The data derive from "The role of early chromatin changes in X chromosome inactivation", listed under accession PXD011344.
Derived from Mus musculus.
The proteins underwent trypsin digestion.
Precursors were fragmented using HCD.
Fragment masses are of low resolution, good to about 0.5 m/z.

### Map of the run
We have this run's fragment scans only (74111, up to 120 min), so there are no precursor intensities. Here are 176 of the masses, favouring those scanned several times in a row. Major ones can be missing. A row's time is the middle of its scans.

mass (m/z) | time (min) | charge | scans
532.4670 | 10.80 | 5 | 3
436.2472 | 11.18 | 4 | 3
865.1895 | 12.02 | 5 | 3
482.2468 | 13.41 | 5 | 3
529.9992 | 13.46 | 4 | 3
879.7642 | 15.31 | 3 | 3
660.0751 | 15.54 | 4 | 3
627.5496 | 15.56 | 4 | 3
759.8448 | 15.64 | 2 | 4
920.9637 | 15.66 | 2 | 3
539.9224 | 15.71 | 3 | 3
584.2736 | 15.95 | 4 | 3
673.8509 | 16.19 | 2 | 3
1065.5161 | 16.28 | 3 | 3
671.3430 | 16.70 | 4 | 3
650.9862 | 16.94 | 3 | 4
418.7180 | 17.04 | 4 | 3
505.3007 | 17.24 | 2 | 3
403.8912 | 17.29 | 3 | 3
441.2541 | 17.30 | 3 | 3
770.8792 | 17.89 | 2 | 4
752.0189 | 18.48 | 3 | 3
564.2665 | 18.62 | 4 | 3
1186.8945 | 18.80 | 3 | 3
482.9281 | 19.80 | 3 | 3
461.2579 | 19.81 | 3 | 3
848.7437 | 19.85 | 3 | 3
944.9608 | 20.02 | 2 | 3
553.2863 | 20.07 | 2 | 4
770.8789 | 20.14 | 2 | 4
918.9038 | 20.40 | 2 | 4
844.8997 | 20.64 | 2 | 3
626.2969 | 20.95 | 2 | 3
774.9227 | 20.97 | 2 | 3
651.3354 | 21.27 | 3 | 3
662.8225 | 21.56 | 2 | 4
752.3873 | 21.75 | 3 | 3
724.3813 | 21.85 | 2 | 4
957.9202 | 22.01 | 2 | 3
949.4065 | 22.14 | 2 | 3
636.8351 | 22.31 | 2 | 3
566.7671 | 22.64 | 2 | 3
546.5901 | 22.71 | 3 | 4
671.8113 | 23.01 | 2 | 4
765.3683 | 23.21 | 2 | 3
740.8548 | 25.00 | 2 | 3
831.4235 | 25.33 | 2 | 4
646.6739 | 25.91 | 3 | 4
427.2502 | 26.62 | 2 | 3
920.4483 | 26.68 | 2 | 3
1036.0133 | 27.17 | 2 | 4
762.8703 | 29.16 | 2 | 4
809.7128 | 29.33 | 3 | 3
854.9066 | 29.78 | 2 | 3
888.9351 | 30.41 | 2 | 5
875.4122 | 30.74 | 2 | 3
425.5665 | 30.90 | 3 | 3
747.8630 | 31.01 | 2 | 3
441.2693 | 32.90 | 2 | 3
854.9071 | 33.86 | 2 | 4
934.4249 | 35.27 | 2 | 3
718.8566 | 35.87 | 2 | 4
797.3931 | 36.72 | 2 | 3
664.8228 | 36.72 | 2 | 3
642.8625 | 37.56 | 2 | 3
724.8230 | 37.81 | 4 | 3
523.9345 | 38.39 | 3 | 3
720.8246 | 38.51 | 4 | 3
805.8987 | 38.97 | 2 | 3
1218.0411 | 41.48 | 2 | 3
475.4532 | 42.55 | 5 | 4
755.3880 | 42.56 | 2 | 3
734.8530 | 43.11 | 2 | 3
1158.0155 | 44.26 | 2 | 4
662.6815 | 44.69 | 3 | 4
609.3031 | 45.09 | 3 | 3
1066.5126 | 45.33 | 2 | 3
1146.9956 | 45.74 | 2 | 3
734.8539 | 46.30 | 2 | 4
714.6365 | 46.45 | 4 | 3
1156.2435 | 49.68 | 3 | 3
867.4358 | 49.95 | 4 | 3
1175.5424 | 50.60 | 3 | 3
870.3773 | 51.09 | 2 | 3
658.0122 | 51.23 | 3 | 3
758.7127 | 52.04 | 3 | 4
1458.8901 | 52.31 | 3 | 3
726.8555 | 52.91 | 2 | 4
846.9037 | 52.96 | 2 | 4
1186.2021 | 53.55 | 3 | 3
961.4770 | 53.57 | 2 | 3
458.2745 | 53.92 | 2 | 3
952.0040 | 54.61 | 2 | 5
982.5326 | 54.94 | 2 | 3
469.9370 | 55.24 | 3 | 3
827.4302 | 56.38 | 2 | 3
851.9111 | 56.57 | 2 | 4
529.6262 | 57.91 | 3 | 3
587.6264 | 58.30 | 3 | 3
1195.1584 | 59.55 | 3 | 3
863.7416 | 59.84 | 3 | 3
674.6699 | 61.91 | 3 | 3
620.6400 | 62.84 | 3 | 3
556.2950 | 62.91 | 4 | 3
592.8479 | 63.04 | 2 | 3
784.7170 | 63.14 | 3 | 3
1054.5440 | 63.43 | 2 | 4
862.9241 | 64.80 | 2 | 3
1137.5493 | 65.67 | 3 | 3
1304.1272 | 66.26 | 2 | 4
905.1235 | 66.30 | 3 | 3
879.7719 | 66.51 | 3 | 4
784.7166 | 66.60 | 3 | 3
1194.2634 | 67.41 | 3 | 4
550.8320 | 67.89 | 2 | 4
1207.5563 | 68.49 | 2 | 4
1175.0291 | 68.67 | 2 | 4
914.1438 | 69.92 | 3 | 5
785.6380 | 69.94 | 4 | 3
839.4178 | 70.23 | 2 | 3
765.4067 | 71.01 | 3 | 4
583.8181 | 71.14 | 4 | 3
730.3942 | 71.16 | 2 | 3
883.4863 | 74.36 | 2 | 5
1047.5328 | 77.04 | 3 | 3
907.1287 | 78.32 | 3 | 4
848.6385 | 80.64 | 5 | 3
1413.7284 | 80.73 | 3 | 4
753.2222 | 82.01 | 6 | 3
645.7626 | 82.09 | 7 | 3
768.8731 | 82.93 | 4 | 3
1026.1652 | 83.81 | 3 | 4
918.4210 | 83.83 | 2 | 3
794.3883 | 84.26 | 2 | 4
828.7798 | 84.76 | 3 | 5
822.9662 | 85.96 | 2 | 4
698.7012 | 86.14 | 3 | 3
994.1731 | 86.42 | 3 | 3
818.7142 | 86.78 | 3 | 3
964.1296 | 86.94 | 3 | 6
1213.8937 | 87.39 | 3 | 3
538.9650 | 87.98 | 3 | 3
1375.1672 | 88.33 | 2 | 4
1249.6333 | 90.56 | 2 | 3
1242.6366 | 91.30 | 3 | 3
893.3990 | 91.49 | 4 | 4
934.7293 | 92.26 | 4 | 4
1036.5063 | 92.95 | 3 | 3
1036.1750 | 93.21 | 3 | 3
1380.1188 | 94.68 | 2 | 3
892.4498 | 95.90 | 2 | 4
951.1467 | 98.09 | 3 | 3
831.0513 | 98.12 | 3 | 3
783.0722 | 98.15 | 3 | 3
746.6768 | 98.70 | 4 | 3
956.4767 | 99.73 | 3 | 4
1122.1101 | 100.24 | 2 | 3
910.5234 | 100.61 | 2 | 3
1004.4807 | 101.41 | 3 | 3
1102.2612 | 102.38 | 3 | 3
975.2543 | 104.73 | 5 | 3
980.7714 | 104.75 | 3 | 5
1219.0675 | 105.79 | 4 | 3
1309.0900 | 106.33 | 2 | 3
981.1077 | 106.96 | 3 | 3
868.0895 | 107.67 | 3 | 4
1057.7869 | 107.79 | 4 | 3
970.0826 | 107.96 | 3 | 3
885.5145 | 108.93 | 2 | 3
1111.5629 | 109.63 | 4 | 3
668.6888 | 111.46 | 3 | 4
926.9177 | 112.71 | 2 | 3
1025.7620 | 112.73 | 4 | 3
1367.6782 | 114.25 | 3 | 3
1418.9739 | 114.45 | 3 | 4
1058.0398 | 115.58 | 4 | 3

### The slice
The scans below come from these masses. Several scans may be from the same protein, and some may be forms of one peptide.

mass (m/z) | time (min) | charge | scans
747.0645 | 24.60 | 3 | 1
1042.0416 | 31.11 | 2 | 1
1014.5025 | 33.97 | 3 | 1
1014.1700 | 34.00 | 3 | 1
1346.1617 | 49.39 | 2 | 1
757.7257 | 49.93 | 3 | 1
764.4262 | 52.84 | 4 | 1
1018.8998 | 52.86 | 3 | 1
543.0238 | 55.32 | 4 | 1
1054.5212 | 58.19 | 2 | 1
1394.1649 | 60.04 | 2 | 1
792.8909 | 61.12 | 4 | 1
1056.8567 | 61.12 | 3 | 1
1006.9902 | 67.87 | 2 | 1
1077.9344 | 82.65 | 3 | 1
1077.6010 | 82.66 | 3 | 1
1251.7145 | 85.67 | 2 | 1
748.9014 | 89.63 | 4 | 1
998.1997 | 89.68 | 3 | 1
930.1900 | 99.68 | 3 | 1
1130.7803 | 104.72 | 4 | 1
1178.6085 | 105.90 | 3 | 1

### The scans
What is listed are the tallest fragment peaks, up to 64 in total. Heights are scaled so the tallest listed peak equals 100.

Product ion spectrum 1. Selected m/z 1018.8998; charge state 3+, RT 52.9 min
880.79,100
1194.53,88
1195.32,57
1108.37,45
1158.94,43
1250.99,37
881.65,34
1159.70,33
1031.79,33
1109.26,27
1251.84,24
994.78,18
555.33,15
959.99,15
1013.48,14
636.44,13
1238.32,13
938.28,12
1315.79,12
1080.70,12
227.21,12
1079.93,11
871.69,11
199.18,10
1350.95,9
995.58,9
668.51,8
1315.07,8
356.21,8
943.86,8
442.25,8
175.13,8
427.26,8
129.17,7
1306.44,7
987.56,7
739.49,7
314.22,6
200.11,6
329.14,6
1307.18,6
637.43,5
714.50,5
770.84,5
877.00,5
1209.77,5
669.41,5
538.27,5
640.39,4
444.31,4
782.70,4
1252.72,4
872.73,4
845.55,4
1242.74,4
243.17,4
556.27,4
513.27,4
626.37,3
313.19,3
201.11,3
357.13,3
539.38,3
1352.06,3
Fragment annotation: 175.13: y1 +R; 636.44: y5; 782.70: y13 2+; 880.79: y15 2+ +PV; 938.28: y16 2+ +D; 994.78: y17 2+ +I; 1079.93: y19 2+ +GI; 1108.37: y20 2+ +G; 1158.94: y21 2+ +T; 1194.53: y22 2+ +A; 1250.99: y23 2+ +I; 1315.07: y24 2+ +Q; 877.00: y24 3+; 943.86: y26 3+ +EA; 227.21: b2 +LL; 356.21: b3 +E; 427.26: b4 +A; 555.33: b5 +Q; 668.51: b6 +I; 739.49: b7 +A; 871.69: y15-H2O 2+; 538.27: b5-NH3; 199.18: a2; 640.39: a6; 556.27: b5 M+1; 637.43: y5 M+1; 669.41: b6 M+1
Putative peptide: LLEAQIATGGIIDPVHSHRVPVDVAYKR - firm, 99%
Protein: Plectin (Plec, Q9QXS1)

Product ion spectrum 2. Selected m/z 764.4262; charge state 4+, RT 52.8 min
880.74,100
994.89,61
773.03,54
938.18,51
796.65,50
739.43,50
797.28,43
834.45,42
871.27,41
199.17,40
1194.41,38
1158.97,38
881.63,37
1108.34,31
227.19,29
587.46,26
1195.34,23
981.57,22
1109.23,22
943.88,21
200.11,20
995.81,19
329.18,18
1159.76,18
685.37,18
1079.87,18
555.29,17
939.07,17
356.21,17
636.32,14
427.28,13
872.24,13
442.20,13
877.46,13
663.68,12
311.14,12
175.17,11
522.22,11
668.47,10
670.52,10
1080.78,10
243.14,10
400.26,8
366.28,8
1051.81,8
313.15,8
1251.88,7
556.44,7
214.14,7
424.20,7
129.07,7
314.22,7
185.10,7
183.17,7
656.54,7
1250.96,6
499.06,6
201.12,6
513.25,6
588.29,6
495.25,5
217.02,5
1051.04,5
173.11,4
Same neutral mass as scan 1, at another charge and at about the same time. Shared peaks include scan 1's y15 2+, y16 2+, y17 2+, y19 2+, y20 2+, y21 2+, y22 2+ and y26 3+.
Fragment annotation: 175.17: y1 +R; 636.32: y5; 880.74: y15 2+; 587.46: y15 3+; 938.18: y16 2+ +D; 994.89: y17 2+ +I; 663.68: y17 3+; 1051.04: y18 2+ +I; 1079.87: y19 2+ +G; 1108.34: y20 2+ +G; 1158.97: y21 2+ +T; 773.03: y21 3+; 1194.41: y22 2+ +A; 796.65: y22 3+; 834.45: y23 3+ +I; 943.88: y26 3+ +EAQ; 981.57: y27 3+ +L; 227.19: b2 +LL; 356.21: b3 +E; 427.28: b4 +A; 214.14: b4 2+; 555.29: b5 +Q; 668.47: b6 +I; 739.43: b7 +A; 199.17: a2; 670.52: y11 2+ or b19 3+; 556.44: b5 M+1
Putative peptide: LLEAQIATGGIIDPVHSHRVPVDVAYKR - firm, 99%
Protein: Plectin (Plec, Q9QXS1)

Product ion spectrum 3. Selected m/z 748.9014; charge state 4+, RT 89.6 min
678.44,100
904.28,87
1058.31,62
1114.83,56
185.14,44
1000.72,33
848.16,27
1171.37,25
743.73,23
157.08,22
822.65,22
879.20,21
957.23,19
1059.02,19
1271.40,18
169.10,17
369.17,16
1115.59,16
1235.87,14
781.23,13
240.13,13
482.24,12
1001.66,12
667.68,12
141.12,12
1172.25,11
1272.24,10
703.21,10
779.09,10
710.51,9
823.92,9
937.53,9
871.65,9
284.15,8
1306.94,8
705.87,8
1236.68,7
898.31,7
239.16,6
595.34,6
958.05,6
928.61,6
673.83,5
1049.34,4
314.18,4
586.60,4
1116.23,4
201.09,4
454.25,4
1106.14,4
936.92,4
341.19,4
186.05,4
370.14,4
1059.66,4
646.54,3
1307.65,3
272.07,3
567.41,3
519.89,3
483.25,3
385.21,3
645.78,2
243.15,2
Fragment annotation: 645.78: y10 2+; 822.65: y13 2+ +SHE; 879.20: y14 2+ +I; 586.60: y14 3+; 928.61: y15 2+ +V; 957.23: y16 2+ +G; 1000.72: y17 2+ +S; 667.68: y17 3+; 1058.31: y18 2+ +D; 705.87: y18 3+; 1114.83: y19 2+ +L; 743.73: y19 3+; 1171.37: y20 2+ +L; 781.23: y20 3+; 1235.87: y21 2+ +E; 1271.40: y22 2+ +A; 848.16: y22 3+; 1306.94: y23 2+ +A; 871.65: y23 3+; 904.28: y24 3+ +P; 936.92: y25 3+ +V; 185.14: b2 +AL; 284.15: b3 +V; 157.08: a2 or y1-H2O
Putative peptide: ALVPAAELLDSGVISHELYQQLQRGER - firm, 99%
Protein: Plectin (Plec, Q9QXS1)

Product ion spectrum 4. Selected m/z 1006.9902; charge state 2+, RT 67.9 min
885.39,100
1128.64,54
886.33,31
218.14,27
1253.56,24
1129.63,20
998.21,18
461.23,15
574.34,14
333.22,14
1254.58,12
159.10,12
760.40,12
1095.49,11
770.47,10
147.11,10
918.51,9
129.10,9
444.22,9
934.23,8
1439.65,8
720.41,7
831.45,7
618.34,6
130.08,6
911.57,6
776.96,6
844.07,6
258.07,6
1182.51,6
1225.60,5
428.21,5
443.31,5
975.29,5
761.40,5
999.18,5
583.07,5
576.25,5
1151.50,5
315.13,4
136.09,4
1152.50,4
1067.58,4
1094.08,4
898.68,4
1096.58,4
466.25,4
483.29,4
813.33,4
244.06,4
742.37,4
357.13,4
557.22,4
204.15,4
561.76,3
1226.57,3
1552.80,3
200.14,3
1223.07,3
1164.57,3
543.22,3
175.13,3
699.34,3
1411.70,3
Fragment annotation: 147.11: y1 +K; 218.14: y2 +A; 333.22: y3 +D; 461.23: y4 +Q; 574.34: y5 +L; 760.40: y6 +W; 831.45: y7 +A; 918.51: y8 +S; 1128.64: y10 +PL; 844.07: y15 2+; 483.29: b3 +YYR; 699.34: b5 +ES; 770.47: b6 +A; 885.39: b7 +D; 1095.49: b9 +PL; 1182.51: b10 +S; 1253.56: b11 +A; 1439.65: b12 +W; 1552.80: b13 +L; 934.23: b16 2+ +QDA; 129.10: y1-H2O; 200.14: y2-H2O; 315.13: y3-H2O; 443.31: y4-H2O; 444.22: y4-NH3; 557.22: y5-NH3; 466.25: b3-NH3; 1164.57: b10-H2O; 1067.58: a9; 1411.70: a12; 998.21: prec-H2O 2+; 159.10: immonium W; 761.40: y6 M+1; 886.33: b7 M+1; 1096.58: b9 M+1; 1129.63: y10 M+1; 1254.58: b11 M+1
Putative peptide: YYRESADPLSAWLQDAK - firm, 99%
Protein: Plectin (Plec, Q9QXS1)

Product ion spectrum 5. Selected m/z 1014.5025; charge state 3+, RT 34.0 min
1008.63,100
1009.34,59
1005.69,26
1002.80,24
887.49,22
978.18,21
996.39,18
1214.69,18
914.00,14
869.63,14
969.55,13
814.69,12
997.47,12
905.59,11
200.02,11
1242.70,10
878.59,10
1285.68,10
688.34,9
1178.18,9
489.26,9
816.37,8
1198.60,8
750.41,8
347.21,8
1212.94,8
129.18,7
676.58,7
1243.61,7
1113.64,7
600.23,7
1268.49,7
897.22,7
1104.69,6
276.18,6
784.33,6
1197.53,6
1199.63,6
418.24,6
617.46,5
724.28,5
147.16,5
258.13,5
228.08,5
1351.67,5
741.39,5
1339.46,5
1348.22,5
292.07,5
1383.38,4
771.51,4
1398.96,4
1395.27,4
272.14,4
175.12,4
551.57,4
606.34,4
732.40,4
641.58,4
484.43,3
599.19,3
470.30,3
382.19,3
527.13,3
Fragment annotation: 147.16: y1 +K; 276.18: y2 +E; 347.21: y3 +A; 418.24: y4 +A; 489.26: y5 +A; 617.46: y6 +Q; 688.34: y7 +A; 816.37: y8 +Q; 887.49: y9 +A; 1214.69: y12 +QAQ; 1285.68: y13 +A; 1178.18: y22 2+; 1242.70: y23 2+ +E; 228.08: b2 +QV; 606.34: b10 2+; 814.69: b14 2+; 878.59: b15 2+ +Q; 914.00: b16 2+ +A; 978.18: b17 2+ +Q; 1383.38: b26 2+; 129.18: y1-H2O; 258.13: y2-H2O; 600.23: y6-NH3; 1197.53: y12-NH3; 1351.67: b12-H2O; 869.63: b15-H2O 2+
Putative peptide: QVEEAERLKQSAEEQAQAQAQAQAAAEK via the M+1 peak - good, 90%
Protein: Plectin (Plec, Q9QXS1)

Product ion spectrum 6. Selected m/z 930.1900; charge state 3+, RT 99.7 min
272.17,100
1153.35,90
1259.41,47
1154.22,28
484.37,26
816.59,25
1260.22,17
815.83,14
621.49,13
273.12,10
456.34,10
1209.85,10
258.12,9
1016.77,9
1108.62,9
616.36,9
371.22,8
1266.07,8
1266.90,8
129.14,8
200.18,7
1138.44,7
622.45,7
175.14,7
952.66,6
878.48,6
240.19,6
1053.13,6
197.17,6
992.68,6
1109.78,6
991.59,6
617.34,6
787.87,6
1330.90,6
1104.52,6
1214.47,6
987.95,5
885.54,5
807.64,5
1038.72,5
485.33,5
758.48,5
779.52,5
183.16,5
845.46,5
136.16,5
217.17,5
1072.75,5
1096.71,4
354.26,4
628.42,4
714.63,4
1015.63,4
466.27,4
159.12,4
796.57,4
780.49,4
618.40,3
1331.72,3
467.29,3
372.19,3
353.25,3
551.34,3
Fragment annotation: 175.14: y1 +R; 272.17: y2 +P; 885.54: y9; 1104.52: y21 2+; 1153.35: y22 2+ +P; 1209.85: y23 2+ +I; 1266.07: y24 2+ +L; 1330.90: y25 2+ +E; 258.12: b2 +KE; 371.22: b3 +L; 484.37: b4 +I; 952.66: b17 2+; 1038.72: b19 2+ +AT; 1259.41: b24 2+; 1108.62: y11-H2O; 240.19: b2-H2O; 353.25: b3-H2O; 354.26: b3-NH3; 466.27: b4-H2O; 372.19: b3 M+1; 485.33: b4 M+1; 1109.78: y11-H2O M+1
Putative peptide: KELIPAEEALRLLDAQLATGGIVDPR - good, 90%
Protein: Plectin (Plec, Q9QXS1)

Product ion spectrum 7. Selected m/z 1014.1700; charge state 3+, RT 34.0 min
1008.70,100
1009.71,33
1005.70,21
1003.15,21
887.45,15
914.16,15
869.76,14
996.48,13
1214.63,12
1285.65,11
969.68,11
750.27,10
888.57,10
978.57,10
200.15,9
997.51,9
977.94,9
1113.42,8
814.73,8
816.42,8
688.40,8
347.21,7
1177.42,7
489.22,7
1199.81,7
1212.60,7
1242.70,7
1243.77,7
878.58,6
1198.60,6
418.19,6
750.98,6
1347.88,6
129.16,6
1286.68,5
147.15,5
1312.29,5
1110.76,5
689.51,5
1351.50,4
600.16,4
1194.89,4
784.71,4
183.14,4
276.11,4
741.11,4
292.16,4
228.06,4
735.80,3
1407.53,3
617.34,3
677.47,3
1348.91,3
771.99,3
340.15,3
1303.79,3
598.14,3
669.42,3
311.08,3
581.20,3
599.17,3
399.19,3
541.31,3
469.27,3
Fragment annotation: 147.15: y1 +K; 276.11: y2 +E; 347.21: y3 +A; 418.19: y4 +A; 489.22: y5 +A; 617.34: y6 +Q; 688.40: y7 +A; 816.42: y8 +Q; 887.45: y9 +A; 1214.63: y12 +QAQ; 1285.65: y13 +A; 771.99: y15 2+ +EQ; 1242.70: y23 2+; 228.06: b2 +QV; 750.27: b13 2+; 878.58: b15 2+ +EQ; 914.16: b16 2+ +A; 977.94: b17 2+ +Q; 1113.42: b20 2+ +AQA; 1212.60: b22 2+ +QA; 1312.29: b24 2+ +QA; 1347.88: b25 2+ +A; 129.16: y1-H2O; 340.15: b3-NH3; 200.15: a2; 689.51: y7 M+1; 888.57: y9 M+1; 1286.68: y13 M+1
Putative peptide: QVEEAERLKQSAEEQAQAQAQAQAAAEK - firm, 99%
Protein: Plectin (Plec, Q9QXS1)

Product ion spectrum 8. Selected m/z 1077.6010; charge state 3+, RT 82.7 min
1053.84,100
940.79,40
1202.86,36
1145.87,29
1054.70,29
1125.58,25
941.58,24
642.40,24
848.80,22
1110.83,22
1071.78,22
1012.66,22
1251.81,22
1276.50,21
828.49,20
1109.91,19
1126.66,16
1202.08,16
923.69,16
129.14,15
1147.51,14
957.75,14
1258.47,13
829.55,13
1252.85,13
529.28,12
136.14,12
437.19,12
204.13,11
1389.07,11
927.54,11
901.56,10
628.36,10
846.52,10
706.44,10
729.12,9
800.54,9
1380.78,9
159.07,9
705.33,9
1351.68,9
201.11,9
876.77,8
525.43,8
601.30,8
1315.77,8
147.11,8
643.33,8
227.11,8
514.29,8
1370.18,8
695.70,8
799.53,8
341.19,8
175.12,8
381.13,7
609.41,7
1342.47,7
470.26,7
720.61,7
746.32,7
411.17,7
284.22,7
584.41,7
Fragment annotation: 147.11: y1 +K; 204.13: y2 +G; 159.07: y3 2+ +L; 729.12: y13 2+; 848.80: y16 2+ +PAA; 940.79: y18 2+ +PS; 1053.84: y20 2+ +PE; 1202.08: y23 2+ +LAL; 1251.81: y24 2+ +V; 1315.77: y25 2+ +K; 1380.78: y26 2+ +E; 201.11: b2 +LS; 601.30: b6; 828.49: b8 +KV; 1012.66: b10 +LA; 1125.58: b11 +L; 1351.68: b13 +PE; 129.14: y1-H2O; 514.29: y5-NH3; 642.40: y6-H2O; 923.69: b9-H2O; 927.54: b19-H2O 2+; 1145.87: y22 2+ or y10; 1071.78: prec-H2O 3+; 829.55: b8 M+1; 1126.66: b11 M+1
Putative peptide: LSAEAEKVLALPEPSPAAPTLRSELELTLGK - firm, 99%
Protein: Plectin (Plec, Q9QXS1)

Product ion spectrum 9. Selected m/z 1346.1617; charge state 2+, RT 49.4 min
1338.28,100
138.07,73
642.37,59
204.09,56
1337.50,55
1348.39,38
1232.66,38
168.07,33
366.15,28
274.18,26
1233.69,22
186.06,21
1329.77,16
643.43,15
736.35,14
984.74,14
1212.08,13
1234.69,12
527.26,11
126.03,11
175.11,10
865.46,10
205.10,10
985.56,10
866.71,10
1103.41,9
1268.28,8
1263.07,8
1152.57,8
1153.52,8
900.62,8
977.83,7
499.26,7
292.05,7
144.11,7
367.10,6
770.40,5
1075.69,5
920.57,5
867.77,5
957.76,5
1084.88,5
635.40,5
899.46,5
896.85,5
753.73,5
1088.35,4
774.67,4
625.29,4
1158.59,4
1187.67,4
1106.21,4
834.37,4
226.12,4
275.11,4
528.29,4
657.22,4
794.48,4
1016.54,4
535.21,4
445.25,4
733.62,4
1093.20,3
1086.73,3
Fragment annotation: 175.11: y1 +R; 635.40: y5; 736.35: y6 +T; 865.46: y7 +E; 896.85: y15 2+; 1268.28: y21 2+; 527.26: b4; 642.37: b5 +D; 770.40: b6 +K; 899.46: b7 +E; 1158.59: b9 +QM; 1016.54: y17-H2O 2+; 625.29: b5-NH3; 499.26: a4; 1337.50: prec-H2O 2+; 528.29: b4 M+1; 643.43: b5 M+1
Putative peptide: RLQEDKEQMAQQLVEETQGFQR - firm, 99%
Protein: Plectin (Plec, Q9QXS1)

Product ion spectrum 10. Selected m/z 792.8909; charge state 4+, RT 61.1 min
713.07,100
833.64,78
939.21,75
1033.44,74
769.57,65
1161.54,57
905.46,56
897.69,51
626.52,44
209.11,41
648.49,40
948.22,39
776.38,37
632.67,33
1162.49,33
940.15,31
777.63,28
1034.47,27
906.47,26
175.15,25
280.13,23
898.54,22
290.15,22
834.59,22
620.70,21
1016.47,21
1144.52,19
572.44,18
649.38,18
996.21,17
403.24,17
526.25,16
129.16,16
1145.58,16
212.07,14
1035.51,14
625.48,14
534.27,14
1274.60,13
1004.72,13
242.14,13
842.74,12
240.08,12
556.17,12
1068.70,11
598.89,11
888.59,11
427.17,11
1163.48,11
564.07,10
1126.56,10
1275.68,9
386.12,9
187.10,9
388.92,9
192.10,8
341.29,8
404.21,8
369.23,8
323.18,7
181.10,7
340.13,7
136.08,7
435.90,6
Fragment annotation: 175.15: y1 +R; 290.15: y2 +D; 403.24: y3 +L; 534.27: y4 +M; 776.38: y6 +QN; 388.92: y6 2+; 905.46: y7 +E; 1033.44: y8 +Q; 1161.54: y9 +Q; 1274.60: y10 +L; 209.11: b2 +AH; 280.13: b3 +A; 427.17: b4 +F; 526.25: b5 +V; 625.48: b6 +V; 769.57: b13 2+; 833.64: b14 2+ +Q; 556.17: b14 3+; 897.69: b15 2+ +Q; 598.89: b15 3+; 948.22: b16 2+ +T; 632.67: b16 3+; 1004.72: b17 2+ +L; 1068.70: b18 2+ +Q; 386.12: y3-NH3; 1016.47: y8-NH3; 192.10: b2-NH3; 888.59: b15-H2O 2+; 939.21: b16-H2O 2+; 181.10: a2; 648.49: b11 2+ or y5; 713.07: b12 2+ or b18 3+; 1144.52: y18 2+ or y9-NH3; 906.47: y7 M+1; 1034.47: y8 M+1; 1162.49: y9 M+1; 1275.68: y10 M+1
Putative peptide: AHAFVVQQREEELQQTLQQEQNMLDR - firm, 99%
Protein: Plectin (Plec, Q9QXS1)

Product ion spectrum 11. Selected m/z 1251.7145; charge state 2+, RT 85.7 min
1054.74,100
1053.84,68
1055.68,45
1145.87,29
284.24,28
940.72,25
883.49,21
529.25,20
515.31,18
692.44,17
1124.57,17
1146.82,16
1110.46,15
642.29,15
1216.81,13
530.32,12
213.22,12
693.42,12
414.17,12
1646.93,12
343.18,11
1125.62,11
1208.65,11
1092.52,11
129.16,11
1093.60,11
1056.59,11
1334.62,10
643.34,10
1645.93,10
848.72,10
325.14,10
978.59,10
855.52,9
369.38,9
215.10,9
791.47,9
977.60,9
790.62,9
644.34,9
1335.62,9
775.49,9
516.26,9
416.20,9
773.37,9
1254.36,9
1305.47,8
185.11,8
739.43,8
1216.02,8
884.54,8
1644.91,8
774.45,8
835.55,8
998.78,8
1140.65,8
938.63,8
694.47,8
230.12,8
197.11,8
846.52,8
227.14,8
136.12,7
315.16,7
Relative to scan 8, the neutral mass is about 728.37 Da lighter. Recurring here: scan 8's y16 2+, y18 2+ and y20 2+. Moved by the same mass: scan 8's b10 to 284.24 (b3 here).
Fragment annotation: 773.37: y7; 848.72: y16 2+; 940.72: y18 2+ +PS; 1053.84: y20 2+ +PE; 1110.46: y21 2+ +L; 213.22: b2 +VL; 284.24: b3 +A; 129.16: y1-H2O; 185.11: a2; 369.38: a4; 692.44: a7; 1145.87: y10 or y22 2+
Putative peptide: VLALPEPSPAAPTLRSELELTLGK - good, 90%
Protein: Plectin (Plec, Q9QXS1)

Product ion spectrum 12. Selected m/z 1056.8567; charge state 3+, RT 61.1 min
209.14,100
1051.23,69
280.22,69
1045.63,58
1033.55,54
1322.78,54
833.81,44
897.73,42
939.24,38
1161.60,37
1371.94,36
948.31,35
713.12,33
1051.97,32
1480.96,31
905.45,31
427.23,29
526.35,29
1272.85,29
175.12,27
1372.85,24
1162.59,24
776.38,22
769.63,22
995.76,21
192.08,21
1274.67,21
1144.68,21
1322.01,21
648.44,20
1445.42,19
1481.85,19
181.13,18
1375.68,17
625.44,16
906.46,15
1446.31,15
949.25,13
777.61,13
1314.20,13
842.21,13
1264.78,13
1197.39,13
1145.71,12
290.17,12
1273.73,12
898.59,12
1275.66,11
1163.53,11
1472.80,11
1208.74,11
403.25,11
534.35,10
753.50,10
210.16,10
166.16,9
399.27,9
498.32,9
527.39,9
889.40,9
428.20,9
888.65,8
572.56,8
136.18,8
The same neutral mass as scan 10, at another charge and at about the same time. The peaks in common include that scan's y2, y3, y4, y6, y7, y8, y9 and y10.
Fragment annotation: 175.12: y1 +R; 290.17: y2 +D; 403.25: y3 +L; 534.35: y4 +M; 776.38: y6 +QN; 905.45: y7 +E; 1033.55: y8 +Q; 1161.60: y9 +Q; 1274.67: y10 +L; 1375.68: y11 +T; 1144.68: y18 2+; 1208.74: y19 2+ +Q; 1272.85: y20 2+ +Q; 1322.01: y21 2+ +V; 1371.94: y22 2+ +V; 1445.42: y23 2+ +F; 1480.96: y24 2+ +A; 209.14: b2 +AH; 280.22: b3 +A; 427.23: b4 +F; 526.35: b5 +V; 625.44: b6 +V; 753.50: b7 +Q; 769.63: b13 2+; 833.81: b14 2+ +Q; 897.73: b15 2+ +Q; 948.31: b16 2+ +T; 1197.39: b20 2+; 888.65: b15-H2O 2+; 939.24: b16-H2O 2+; 995.76: b17-H2O 2+; 181.13: a2; 399.27: a4; 498.32: a5; 648.44: y5 or b11 2+; 713.12: b12 2+ or b18 3+; 1051.23: prec-H2O 3+; 428.20: b4 M+1; 527.39: b5 M+1; 906.46: y7 M+1; 1162.59: y9 M+1; 1275.66: y10 M+1
Putative peptide: AHAFVVQQREEELQQTLQQEQNMLDR - firm, 99%
Protein: Plectin (Plec, Q9QXS1)

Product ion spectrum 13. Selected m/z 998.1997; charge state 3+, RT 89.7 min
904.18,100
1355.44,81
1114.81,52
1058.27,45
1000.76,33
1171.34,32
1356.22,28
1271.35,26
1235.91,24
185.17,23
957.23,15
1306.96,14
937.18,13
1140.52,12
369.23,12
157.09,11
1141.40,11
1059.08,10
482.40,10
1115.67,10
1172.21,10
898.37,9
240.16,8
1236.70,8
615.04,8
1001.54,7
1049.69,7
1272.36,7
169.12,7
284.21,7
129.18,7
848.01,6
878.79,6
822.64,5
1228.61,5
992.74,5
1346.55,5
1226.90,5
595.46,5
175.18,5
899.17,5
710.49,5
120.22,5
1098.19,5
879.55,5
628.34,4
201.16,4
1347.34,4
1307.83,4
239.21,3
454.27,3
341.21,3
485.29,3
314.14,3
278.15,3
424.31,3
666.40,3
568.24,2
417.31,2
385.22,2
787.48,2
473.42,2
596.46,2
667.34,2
Same neutral mass as scan 3, at another charge and at about the same time. Recurring here: scan 3's y18 2+, y19 2+, y20 2+, y21 2+, y22 2+, y23 2+, y24 3+ and y25 3+.
Fragment annotation: 175.18: y1 +R; 822.64: y13 2+; 957.23: y16 2+ +GVI; 1000.76: y17 2+ +S; 1058.27: y18 2+ +D; 1114.81: y19 2+ +L; 1171.34: y20 2+ +L; 1235.91: y21 2+ +E; 1271.35: y22 2+ +A; 1306.96: y23 2+ +A; 1355.44: y24 2+ +P; 904.18: y24 3+; 937.18: y25 3+ +V; 185.17: b2 +AL; 284.21: b3 +V; 787.48: b16 2+; 628.34: y5-NH3; 666.40: b14-H2O 2+; 424.31: a5; 157.09: a2 or y1-H2O
Putative peptide: ALVPAAELLDSGVISHELYQQLQRGER - firm, 99%
Protein: Plectin (Plec, Q9QXS1)

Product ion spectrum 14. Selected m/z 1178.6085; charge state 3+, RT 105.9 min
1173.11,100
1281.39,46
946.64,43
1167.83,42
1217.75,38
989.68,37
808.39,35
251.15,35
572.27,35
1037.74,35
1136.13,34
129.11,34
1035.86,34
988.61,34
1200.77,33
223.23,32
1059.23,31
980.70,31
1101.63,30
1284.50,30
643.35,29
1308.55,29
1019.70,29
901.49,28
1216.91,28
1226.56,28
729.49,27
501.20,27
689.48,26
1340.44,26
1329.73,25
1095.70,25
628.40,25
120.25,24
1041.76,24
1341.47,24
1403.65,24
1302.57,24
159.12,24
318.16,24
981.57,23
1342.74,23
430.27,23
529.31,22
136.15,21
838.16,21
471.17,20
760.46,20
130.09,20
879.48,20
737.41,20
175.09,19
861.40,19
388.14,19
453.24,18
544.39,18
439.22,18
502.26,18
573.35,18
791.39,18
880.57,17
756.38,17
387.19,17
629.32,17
Fragment annotation: 529.31: y4; 729.49: y6 +SL; 901.49: y8 +GD; 988.61: y9 +S; 1101.63: y10 +L; 1200.77: y11 +V; 1329.73: y12 +E; 1281.39: y23 2+; 251.15: b2 +HI; 453.24: b4 +SD; 946.64: b16 2+; 1167.83: b20 2+; 129.11: y1-H2O; 1037.74: b18-H2O 2+; 223.23: a2; 1403.65: y25 2+ or b25 2+; 136.15: immonium Y
Putative peptide: HISDLYEDLRDGHNLISLLEVLSGDSLPREK - good, 90%
Protein: Plectin (Plec, Q9QXS1)

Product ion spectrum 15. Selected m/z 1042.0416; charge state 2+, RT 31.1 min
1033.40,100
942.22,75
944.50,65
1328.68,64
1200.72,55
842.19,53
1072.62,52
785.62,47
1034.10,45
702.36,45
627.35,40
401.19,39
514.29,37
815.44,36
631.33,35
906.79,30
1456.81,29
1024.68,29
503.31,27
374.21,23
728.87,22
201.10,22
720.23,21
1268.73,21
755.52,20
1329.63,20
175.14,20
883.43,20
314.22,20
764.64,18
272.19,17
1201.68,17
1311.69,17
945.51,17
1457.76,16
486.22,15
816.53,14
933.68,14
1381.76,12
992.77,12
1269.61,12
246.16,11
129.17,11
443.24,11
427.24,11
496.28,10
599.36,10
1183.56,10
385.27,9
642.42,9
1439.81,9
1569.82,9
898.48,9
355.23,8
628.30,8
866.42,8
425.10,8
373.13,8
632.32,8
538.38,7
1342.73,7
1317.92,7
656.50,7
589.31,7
Fragment annotation: 175.14: y1 +R; 246.16: y2 +A; 374.21: y3 +Q; 503.31: y4 +E; 631.33: y5 +Q; 702.36: y6 +A; 815.44: y7 +L; 944.50: y8 +E; 1072.62: y9 +K; 1200.72: y10 +Q; 1328.68: y11 +Q; 1456.81: y12 +Q; 728.87: y12 2+; 1569.82: y13 +L; 785.62: y13 2+; 842.19: y14 2+ +L; 906.79: y15 2+ +E; 942.22: y16 2+ +A; 201.10: b2 +AE; 272.19: b3 +A; 401.19: b4 +E; 514.29: b5 +L; 627.35: b6 +L; 755.52: b7 +Q; 883.43: b8 +Q; 1268.73: b11 +QKE; 1381.76: b12 +L; 1183.56: y10-NH3; 1311.69: y11-NH3; 1439.81: y12-NH3; 496.28: b5-H2O; 866.42: b8-NH3; 373.13: a4; 599.36: a6; 486.22: y4-NH3 or a5; 1033.40: prec-H2O 2+; 628.30: b6 M+1; 632.32: y5 M+1; 816.53: y7 M+1; 945.51: y8 M+1; 1201.68: y10 M+1; 1269.61: b11 M+1; 1329.63: y11 M+1; 1457.76: y12 M+1
Putative peptide: AEAELLQQQKELAQEQAR - firm, 99%
Protein: Plectin (Plec, Q9QXS1)

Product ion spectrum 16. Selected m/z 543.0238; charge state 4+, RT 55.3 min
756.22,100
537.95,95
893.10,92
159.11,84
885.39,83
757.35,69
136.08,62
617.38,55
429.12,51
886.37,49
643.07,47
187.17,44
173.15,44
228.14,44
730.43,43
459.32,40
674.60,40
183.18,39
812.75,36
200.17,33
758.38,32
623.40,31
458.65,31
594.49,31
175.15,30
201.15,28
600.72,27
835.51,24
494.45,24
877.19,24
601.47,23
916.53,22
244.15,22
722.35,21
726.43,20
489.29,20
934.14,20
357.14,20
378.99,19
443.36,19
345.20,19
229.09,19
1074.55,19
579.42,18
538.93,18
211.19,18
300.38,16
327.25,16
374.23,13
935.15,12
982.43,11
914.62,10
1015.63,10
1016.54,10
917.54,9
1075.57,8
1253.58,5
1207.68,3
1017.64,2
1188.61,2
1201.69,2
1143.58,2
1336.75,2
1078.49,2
Compared with scan 4, this peptide measures about 156.10 Da heavier. Shared peaks include scan 4's b7, b11 and b16 2+. Moved by the same mass: that scan's y2 to 374.23 (y3 here), y3 to 489.29 (y4 here), y4 to 617.38 (y5 here), y5 to 730.43 (y6 here), y6 to 916.53 (y7 here).
Fragment annotation: 175.15: y1 +R; 374.23: y3 +AK; 489.29: y4 +D; 617.38: y5 +Q; 730.43: y6 +L; 916.53: y7 +W; 494.45: y8 2+ +A; 1074.55: y9 +S; 537.95: y9 2+; 594.49: y10 2+ +L; 643.07: y11 2+ +P; 429.12: y11 3+; 327.25: b2 +YY; 885.39: b7; 443.36: b7 2+; 982.43: b8 +P; 1253.58: b11 +LSA; 934.14: b16 2+; 1078.49: b9-NH3; 136.08: immonium Y; 159.11: immonium W; 886.37: b7 M+1; 917.54: y7 M+1; 1075.57: y9 M+1
Putative peptide: YYRESADPLSAWLQDAKR - firm, 99%
Protein: Plectin (Plec, Q9QXS1)

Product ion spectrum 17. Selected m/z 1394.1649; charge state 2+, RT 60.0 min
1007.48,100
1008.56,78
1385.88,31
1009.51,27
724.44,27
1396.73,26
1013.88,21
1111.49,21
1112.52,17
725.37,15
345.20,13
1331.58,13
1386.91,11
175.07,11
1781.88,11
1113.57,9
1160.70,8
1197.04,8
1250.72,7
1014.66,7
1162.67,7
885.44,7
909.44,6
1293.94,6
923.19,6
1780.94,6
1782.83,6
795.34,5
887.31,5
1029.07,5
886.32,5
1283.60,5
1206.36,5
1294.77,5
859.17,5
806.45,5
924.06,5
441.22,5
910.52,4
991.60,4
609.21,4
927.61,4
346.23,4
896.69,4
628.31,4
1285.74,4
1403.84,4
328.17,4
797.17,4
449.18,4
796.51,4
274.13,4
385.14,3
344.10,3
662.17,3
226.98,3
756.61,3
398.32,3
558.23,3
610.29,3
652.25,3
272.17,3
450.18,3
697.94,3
Fragment annotation: 175.07: y1 +R; 345.20: y3 +GL; 885.44: y7; 1111.49: y9 +PE; 1780.94: y16; 609.21: b6; 724.44: b7 +D; 795.34: b8 +A; 1007.48: b10 +PD; 328.17: y3-NH3; 725.37: b7 M+1; 1008.56: b10 M+1; 1112.52: y9 M+1
Putative peptide: ALPNGRDAPDGPSVEAEPEYTFEGLR - good, 90%
Protein: Plectin (Plec, Q9QXS1)

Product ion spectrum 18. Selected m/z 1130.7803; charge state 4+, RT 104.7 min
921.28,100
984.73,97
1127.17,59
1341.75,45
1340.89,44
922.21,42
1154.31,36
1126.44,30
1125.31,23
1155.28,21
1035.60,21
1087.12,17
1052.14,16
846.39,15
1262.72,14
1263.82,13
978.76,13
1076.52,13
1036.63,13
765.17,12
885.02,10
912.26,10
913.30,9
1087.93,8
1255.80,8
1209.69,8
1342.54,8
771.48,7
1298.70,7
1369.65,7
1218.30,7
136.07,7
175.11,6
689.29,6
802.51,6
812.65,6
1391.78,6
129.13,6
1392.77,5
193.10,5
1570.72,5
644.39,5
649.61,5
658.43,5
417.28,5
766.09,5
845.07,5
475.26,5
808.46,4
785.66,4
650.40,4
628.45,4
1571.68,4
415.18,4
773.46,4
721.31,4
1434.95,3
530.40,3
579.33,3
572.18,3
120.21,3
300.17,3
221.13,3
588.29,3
Fragment annotation: 175.11: y1 +R; 417.28: y3 +LE; 530.40: y4 +L; 658.43: y5 +Q; 771.48: y6 +L; 1035.60: y8 +TY; 1262.72: y10 +NL; 1391.78: y11 +E; 765.17: y12 2+ +H; 921.28: y15 2+ +PNT; 1052.14: y17 2+ +FD; 1154.31: y19 2+ +GF; 1218.30: y20 2+ +K; 812.65: y20 3+; 846.39: y21 3+ +T; 221.13: b2 +GY; 1255.80: b10; 628.45: b10 2+; 1570.72: b13 +LSD; 1340.89: b23 2+; 1087.12: b28 3+; 193.10: a2; 978.76: y16 2+ or y25-NH3 3+; 1127.17: y29 3+ or b20-H2O 2+; 1126.44: prec-H2O 4+; 120.21: immonium F; 136.07: immonium Y; 1036.63: y8 M+1; 1263.82: y10 M+1; 1392.77: y11 M+1; 1571.68: b13 M+1
Putative peptide: GYFDEEMNRILSDPSDDTKGFFDPNTHENLTYLQLLER - firm, 99%
Protein: Plectin (Plec, Q9QXS1)

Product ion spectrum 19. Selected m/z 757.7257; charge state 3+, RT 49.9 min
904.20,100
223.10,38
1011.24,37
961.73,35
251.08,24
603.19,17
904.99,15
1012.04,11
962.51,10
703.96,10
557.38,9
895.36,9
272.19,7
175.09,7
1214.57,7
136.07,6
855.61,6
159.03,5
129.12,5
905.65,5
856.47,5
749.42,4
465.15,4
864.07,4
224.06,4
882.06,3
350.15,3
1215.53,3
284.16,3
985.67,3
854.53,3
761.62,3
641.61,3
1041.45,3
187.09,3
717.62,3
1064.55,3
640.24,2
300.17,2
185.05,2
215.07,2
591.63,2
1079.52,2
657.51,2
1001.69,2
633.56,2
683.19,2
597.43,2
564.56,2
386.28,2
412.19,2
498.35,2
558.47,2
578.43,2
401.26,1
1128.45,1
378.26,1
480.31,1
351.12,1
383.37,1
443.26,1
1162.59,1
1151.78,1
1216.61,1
Fragment annotation: 175.09: y1 +R; 657.51: y5; 703.96: y11 2+; 761.62: y12 2+ +D; 855.61: y14 2+ +ST; 904.20: y15 2+ +P; 603.19: y15 3+; 961.73: y16 2+ +D; 1011.24: y17 2+ +V; 251.08: b2 +SY; 350.15: b3 +V; 465.15: b4 +D; 223.10: a2; 895.36: y15-H2O 2+ or y15-NH3 2+; 136.07: immonium Y
Putative peptide: SYVDPSTDERLSYTQLLKR - good, 90%
Protein: Plectin (Plec, Q9QXS1)

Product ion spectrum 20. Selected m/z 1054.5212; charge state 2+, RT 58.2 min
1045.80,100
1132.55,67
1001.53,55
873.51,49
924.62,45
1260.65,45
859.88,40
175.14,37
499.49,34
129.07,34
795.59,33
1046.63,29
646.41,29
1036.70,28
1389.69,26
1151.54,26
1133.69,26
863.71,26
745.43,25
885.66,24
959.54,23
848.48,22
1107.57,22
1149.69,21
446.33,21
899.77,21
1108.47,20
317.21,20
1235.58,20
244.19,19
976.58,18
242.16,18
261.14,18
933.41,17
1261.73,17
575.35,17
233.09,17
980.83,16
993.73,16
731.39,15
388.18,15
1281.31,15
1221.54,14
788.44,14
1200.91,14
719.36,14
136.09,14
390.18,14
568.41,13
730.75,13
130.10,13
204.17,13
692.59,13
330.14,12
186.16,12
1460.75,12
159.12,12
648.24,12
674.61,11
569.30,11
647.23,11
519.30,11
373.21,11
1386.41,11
Fragment annotation: 175.14: y1 +R; 317.21: y3 +AA; 446.33: y4 +E; 575.35: y5 +E; 646.41: y6 +A; 745.43: y7 +V; 873.51: y8 +Q; 1001.53: y9 +K; 1132.55: y10 +M; 1260.65: y11 +K; 1389.69: y12 +E; 1460.75: y13 +A; 795.59: y14 2+ +E; 859.88: y15 2+ +E; 924.62: y16 2+ +E; 261.14: b2 +FL; 390.18: b3 +E; 519.30: b4 +E; 648.24: b5 +E; 719.36: b6 +A; 848.48: b7 +E; 976.58: b8 +K; 1107.57: b9 +M; 1235.58: b10 +K; 959.54: b8-NH3; 233.09: a2; 1045.80: prec-H2O 2+; 647.23: y6 M+1; 1133.69: y10 M+1; 1261.73: y11 M+1
Putative peptide: FLEEEAEKMKQVAEEAAR - firm, 99%
Protein: Plectin (Plec, Q9QXS1)

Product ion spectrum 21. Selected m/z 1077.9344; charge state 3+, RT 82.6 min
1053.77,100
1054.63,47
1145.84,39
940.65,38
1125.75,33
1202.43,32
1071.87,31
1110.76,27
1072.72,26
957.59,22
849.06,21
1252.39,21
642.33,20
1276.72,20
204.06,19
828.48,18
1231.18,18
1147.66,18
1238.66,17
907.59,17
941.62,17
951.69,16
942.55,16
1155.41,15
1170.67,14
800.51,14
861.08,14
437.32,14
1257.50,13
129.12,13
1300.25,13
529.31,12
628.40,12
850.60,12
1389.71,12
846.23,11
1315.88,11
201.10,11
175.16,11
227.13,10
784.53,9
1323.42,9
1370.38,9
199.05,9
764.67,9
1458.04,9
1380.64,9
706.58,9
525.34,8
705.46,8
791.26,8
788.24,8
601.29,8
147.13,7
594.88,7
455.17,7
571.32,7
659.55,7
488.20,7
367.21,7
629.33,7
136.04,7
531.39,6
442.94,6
Fragment annotation: 147.13: y1 +K; 531.39: y5; 764.67: y14 2+; 940.65: y18 2+; 1053.77: y20 2+ +PE; 1202.43: y23 2+ +LAL; 1315.88: y25 2+ +KV; 1380.64: y26 2+ +E; 201.10: b2 +LS; 601.29: b6; 828.48: b8 +KV; 1125.75: b11 +LAL; 1458.04: b28 2+; 129.12: y1-H2O; 791.26: y15-H2O 2+; 1145.84: y22 2+ or y10; 1071.87: prec-H2O 3+
Putative peptide: LSAEAEKVLALPEPSPAAPTLRSELELTLGK via the M+1 peak - fair, 75%; another sequence or form - speculative, 25%
Protein: Plectin (Plec, Q9QXS1), if the peptide is right

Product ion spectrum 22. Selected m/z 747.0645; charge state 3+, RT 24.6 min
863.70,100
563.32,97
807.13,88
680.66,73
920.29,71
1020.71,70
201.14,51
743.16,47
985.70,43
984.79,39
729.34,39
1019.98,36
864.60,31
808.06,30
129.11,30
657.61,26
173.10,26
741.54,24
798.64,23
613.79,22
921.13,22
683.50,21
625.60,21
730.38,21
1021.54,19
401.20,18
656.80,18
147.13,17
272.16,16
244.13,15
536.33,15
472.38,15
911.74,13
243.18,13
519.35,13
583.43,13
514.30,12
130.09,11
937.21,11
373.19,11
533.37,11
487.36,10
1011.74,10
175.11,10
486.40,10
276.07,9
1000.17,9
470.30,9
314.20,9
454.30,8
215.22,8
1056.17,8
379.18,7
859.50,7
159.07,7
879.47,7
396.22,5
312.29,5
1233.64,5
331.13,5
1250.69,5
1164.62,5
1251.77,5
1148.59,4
Compared with scan 15, this peptide measures about 156.10 Da heavier. Shared peaks include scan 15's b2, b3, b4, b5 and y1. Shifted by that mass, divided by the ion's charge: scan 15's y12 2+ to 807.13 (y13 2+ here), y13 2+ to 863.70 (y14 2+ here), y14 2+ to 920.29 (y15 2+ here), y15 2+ to 984.79 (y16 2+ here), y16 2+ to 1019.98 (y17 2+ here).
Fragment annotation: 175.11: y1 +R; 331.13: y2 +R; 743.16: y12 2+; 807.13: y13 2+ +Q; 863.70: y14 2+ +L; 920.29: y15 2+ +L; 613.79: y15 3+; 984.79: y16 2+ +E; 656.80: y16 3+; 1019.98: y17 2+ +A; 680.66: y17 3+; 201.14: b2 +AE; 272.16: b3 +A; 401.20: b4 +E; 514.30: b5 +L; 1250.69: b11-H2O; 173.10: a2; 244.13: a3; 373.19: a4; 314.20: y2-NH3 or b6 2+; 486.40: y8 2+ or a5; 1251.77: b11-H2O M+1
Putative peptide: AEAELLQQQKELAQEQARR - firm, 99%
Protein: Plectin (Plec, Q9QXS1)

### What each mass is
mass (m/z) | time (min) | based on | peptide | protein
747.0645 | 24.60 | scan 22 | AEAELLQQQKELAQEQARR | Plec
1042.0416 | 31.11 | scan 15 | AEAELLQQQKELAQEQAR | Plec
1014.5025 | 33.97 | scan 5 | QVEEAERLKQSAEEQAQAQAQAQAAAEK via the M+1 peak | Plec
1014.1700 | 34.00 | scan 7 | QVEEAERLKQSAEEQAQAQAQAQAAAEK | Plec
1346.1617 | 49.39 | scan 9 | RLQEDKEQMAQQLVEETQGFQR | Plec
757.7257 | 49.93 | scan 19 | SYVDPSTDERLSYTQLLKR | Plec
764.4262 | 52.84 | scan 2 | LLEAQIATGGIIDPVHSHRVPVDVAYKR | Plec
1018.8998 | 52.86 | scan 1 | LLEAQIATGGIIDPVHSHRVPVDVAYKR | Plec
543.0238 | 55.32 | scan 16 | YYRESADPLSAWLQDAKR | Plec
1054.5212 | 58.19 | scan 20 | FLEEEAEKMKQVAEEAAR | Plec
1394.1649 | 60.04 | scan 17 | ALPNGRDAPDGPSVEAEPEYTFEGLR | Plec
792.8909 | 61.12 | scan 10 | AHAFVVQQREEELQQTLQQEQNMLDR | Plec
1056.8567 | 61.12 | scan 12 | AHAFVVQQREEELQQTLQQEQNMLDR | Plec
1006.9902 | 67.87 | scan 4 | YYRESADPLSAWLQDAK | Plec
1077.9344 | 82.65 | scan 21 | LSAEAEKVLALPEPSPAAPTLRSELELTLGK via the M+1 peak (uncertain) | Plec, if the peptide is right
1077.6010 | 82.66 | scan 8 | LSAEAEKVLALPEPSPAAPTLRSELELTLGK | Plec
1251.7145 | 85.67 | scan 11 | VLALPEPSPAAPTLRSELELTLGK | Plec
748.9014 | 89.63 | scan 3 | ALVPAAELLDSGVISHELYQQLQRGER | Plec
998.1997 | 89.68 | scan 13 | ALVPAAELLDSGVISHELYQQLQRGER | Plec
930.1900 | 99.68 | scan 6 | KELIPAEEALRLLDAQLATGGIVDPR | Plec
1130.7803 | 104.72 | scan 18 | GYFDEEMNRILSDPSDDTKGFFDPNTHENLTYLQLLER | Plec
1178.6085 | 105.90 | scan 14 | HISDLYEDLRDGHNLISLLEVLSGDSLPREK | Plec

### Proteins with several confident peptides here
- Scans 1, 2, 3, 4, 5, 6, 7, 8, 9, 10, 11, 12, 13, 14, 15, 16, 17, 18, 19, 20 and 22: 17 peptides of Plectin (Plec, Q9QXS1). These scans cover residues 210-240, 1188-1218, 1356-1373, 2198-2223, 2255-2282, 2410-2427, 2472-2511, 2769-2794, 2949-3014, 3123-3149, 3932-3957 and 3989-4007 of its 4691 residues. Scan 21 may belong here too.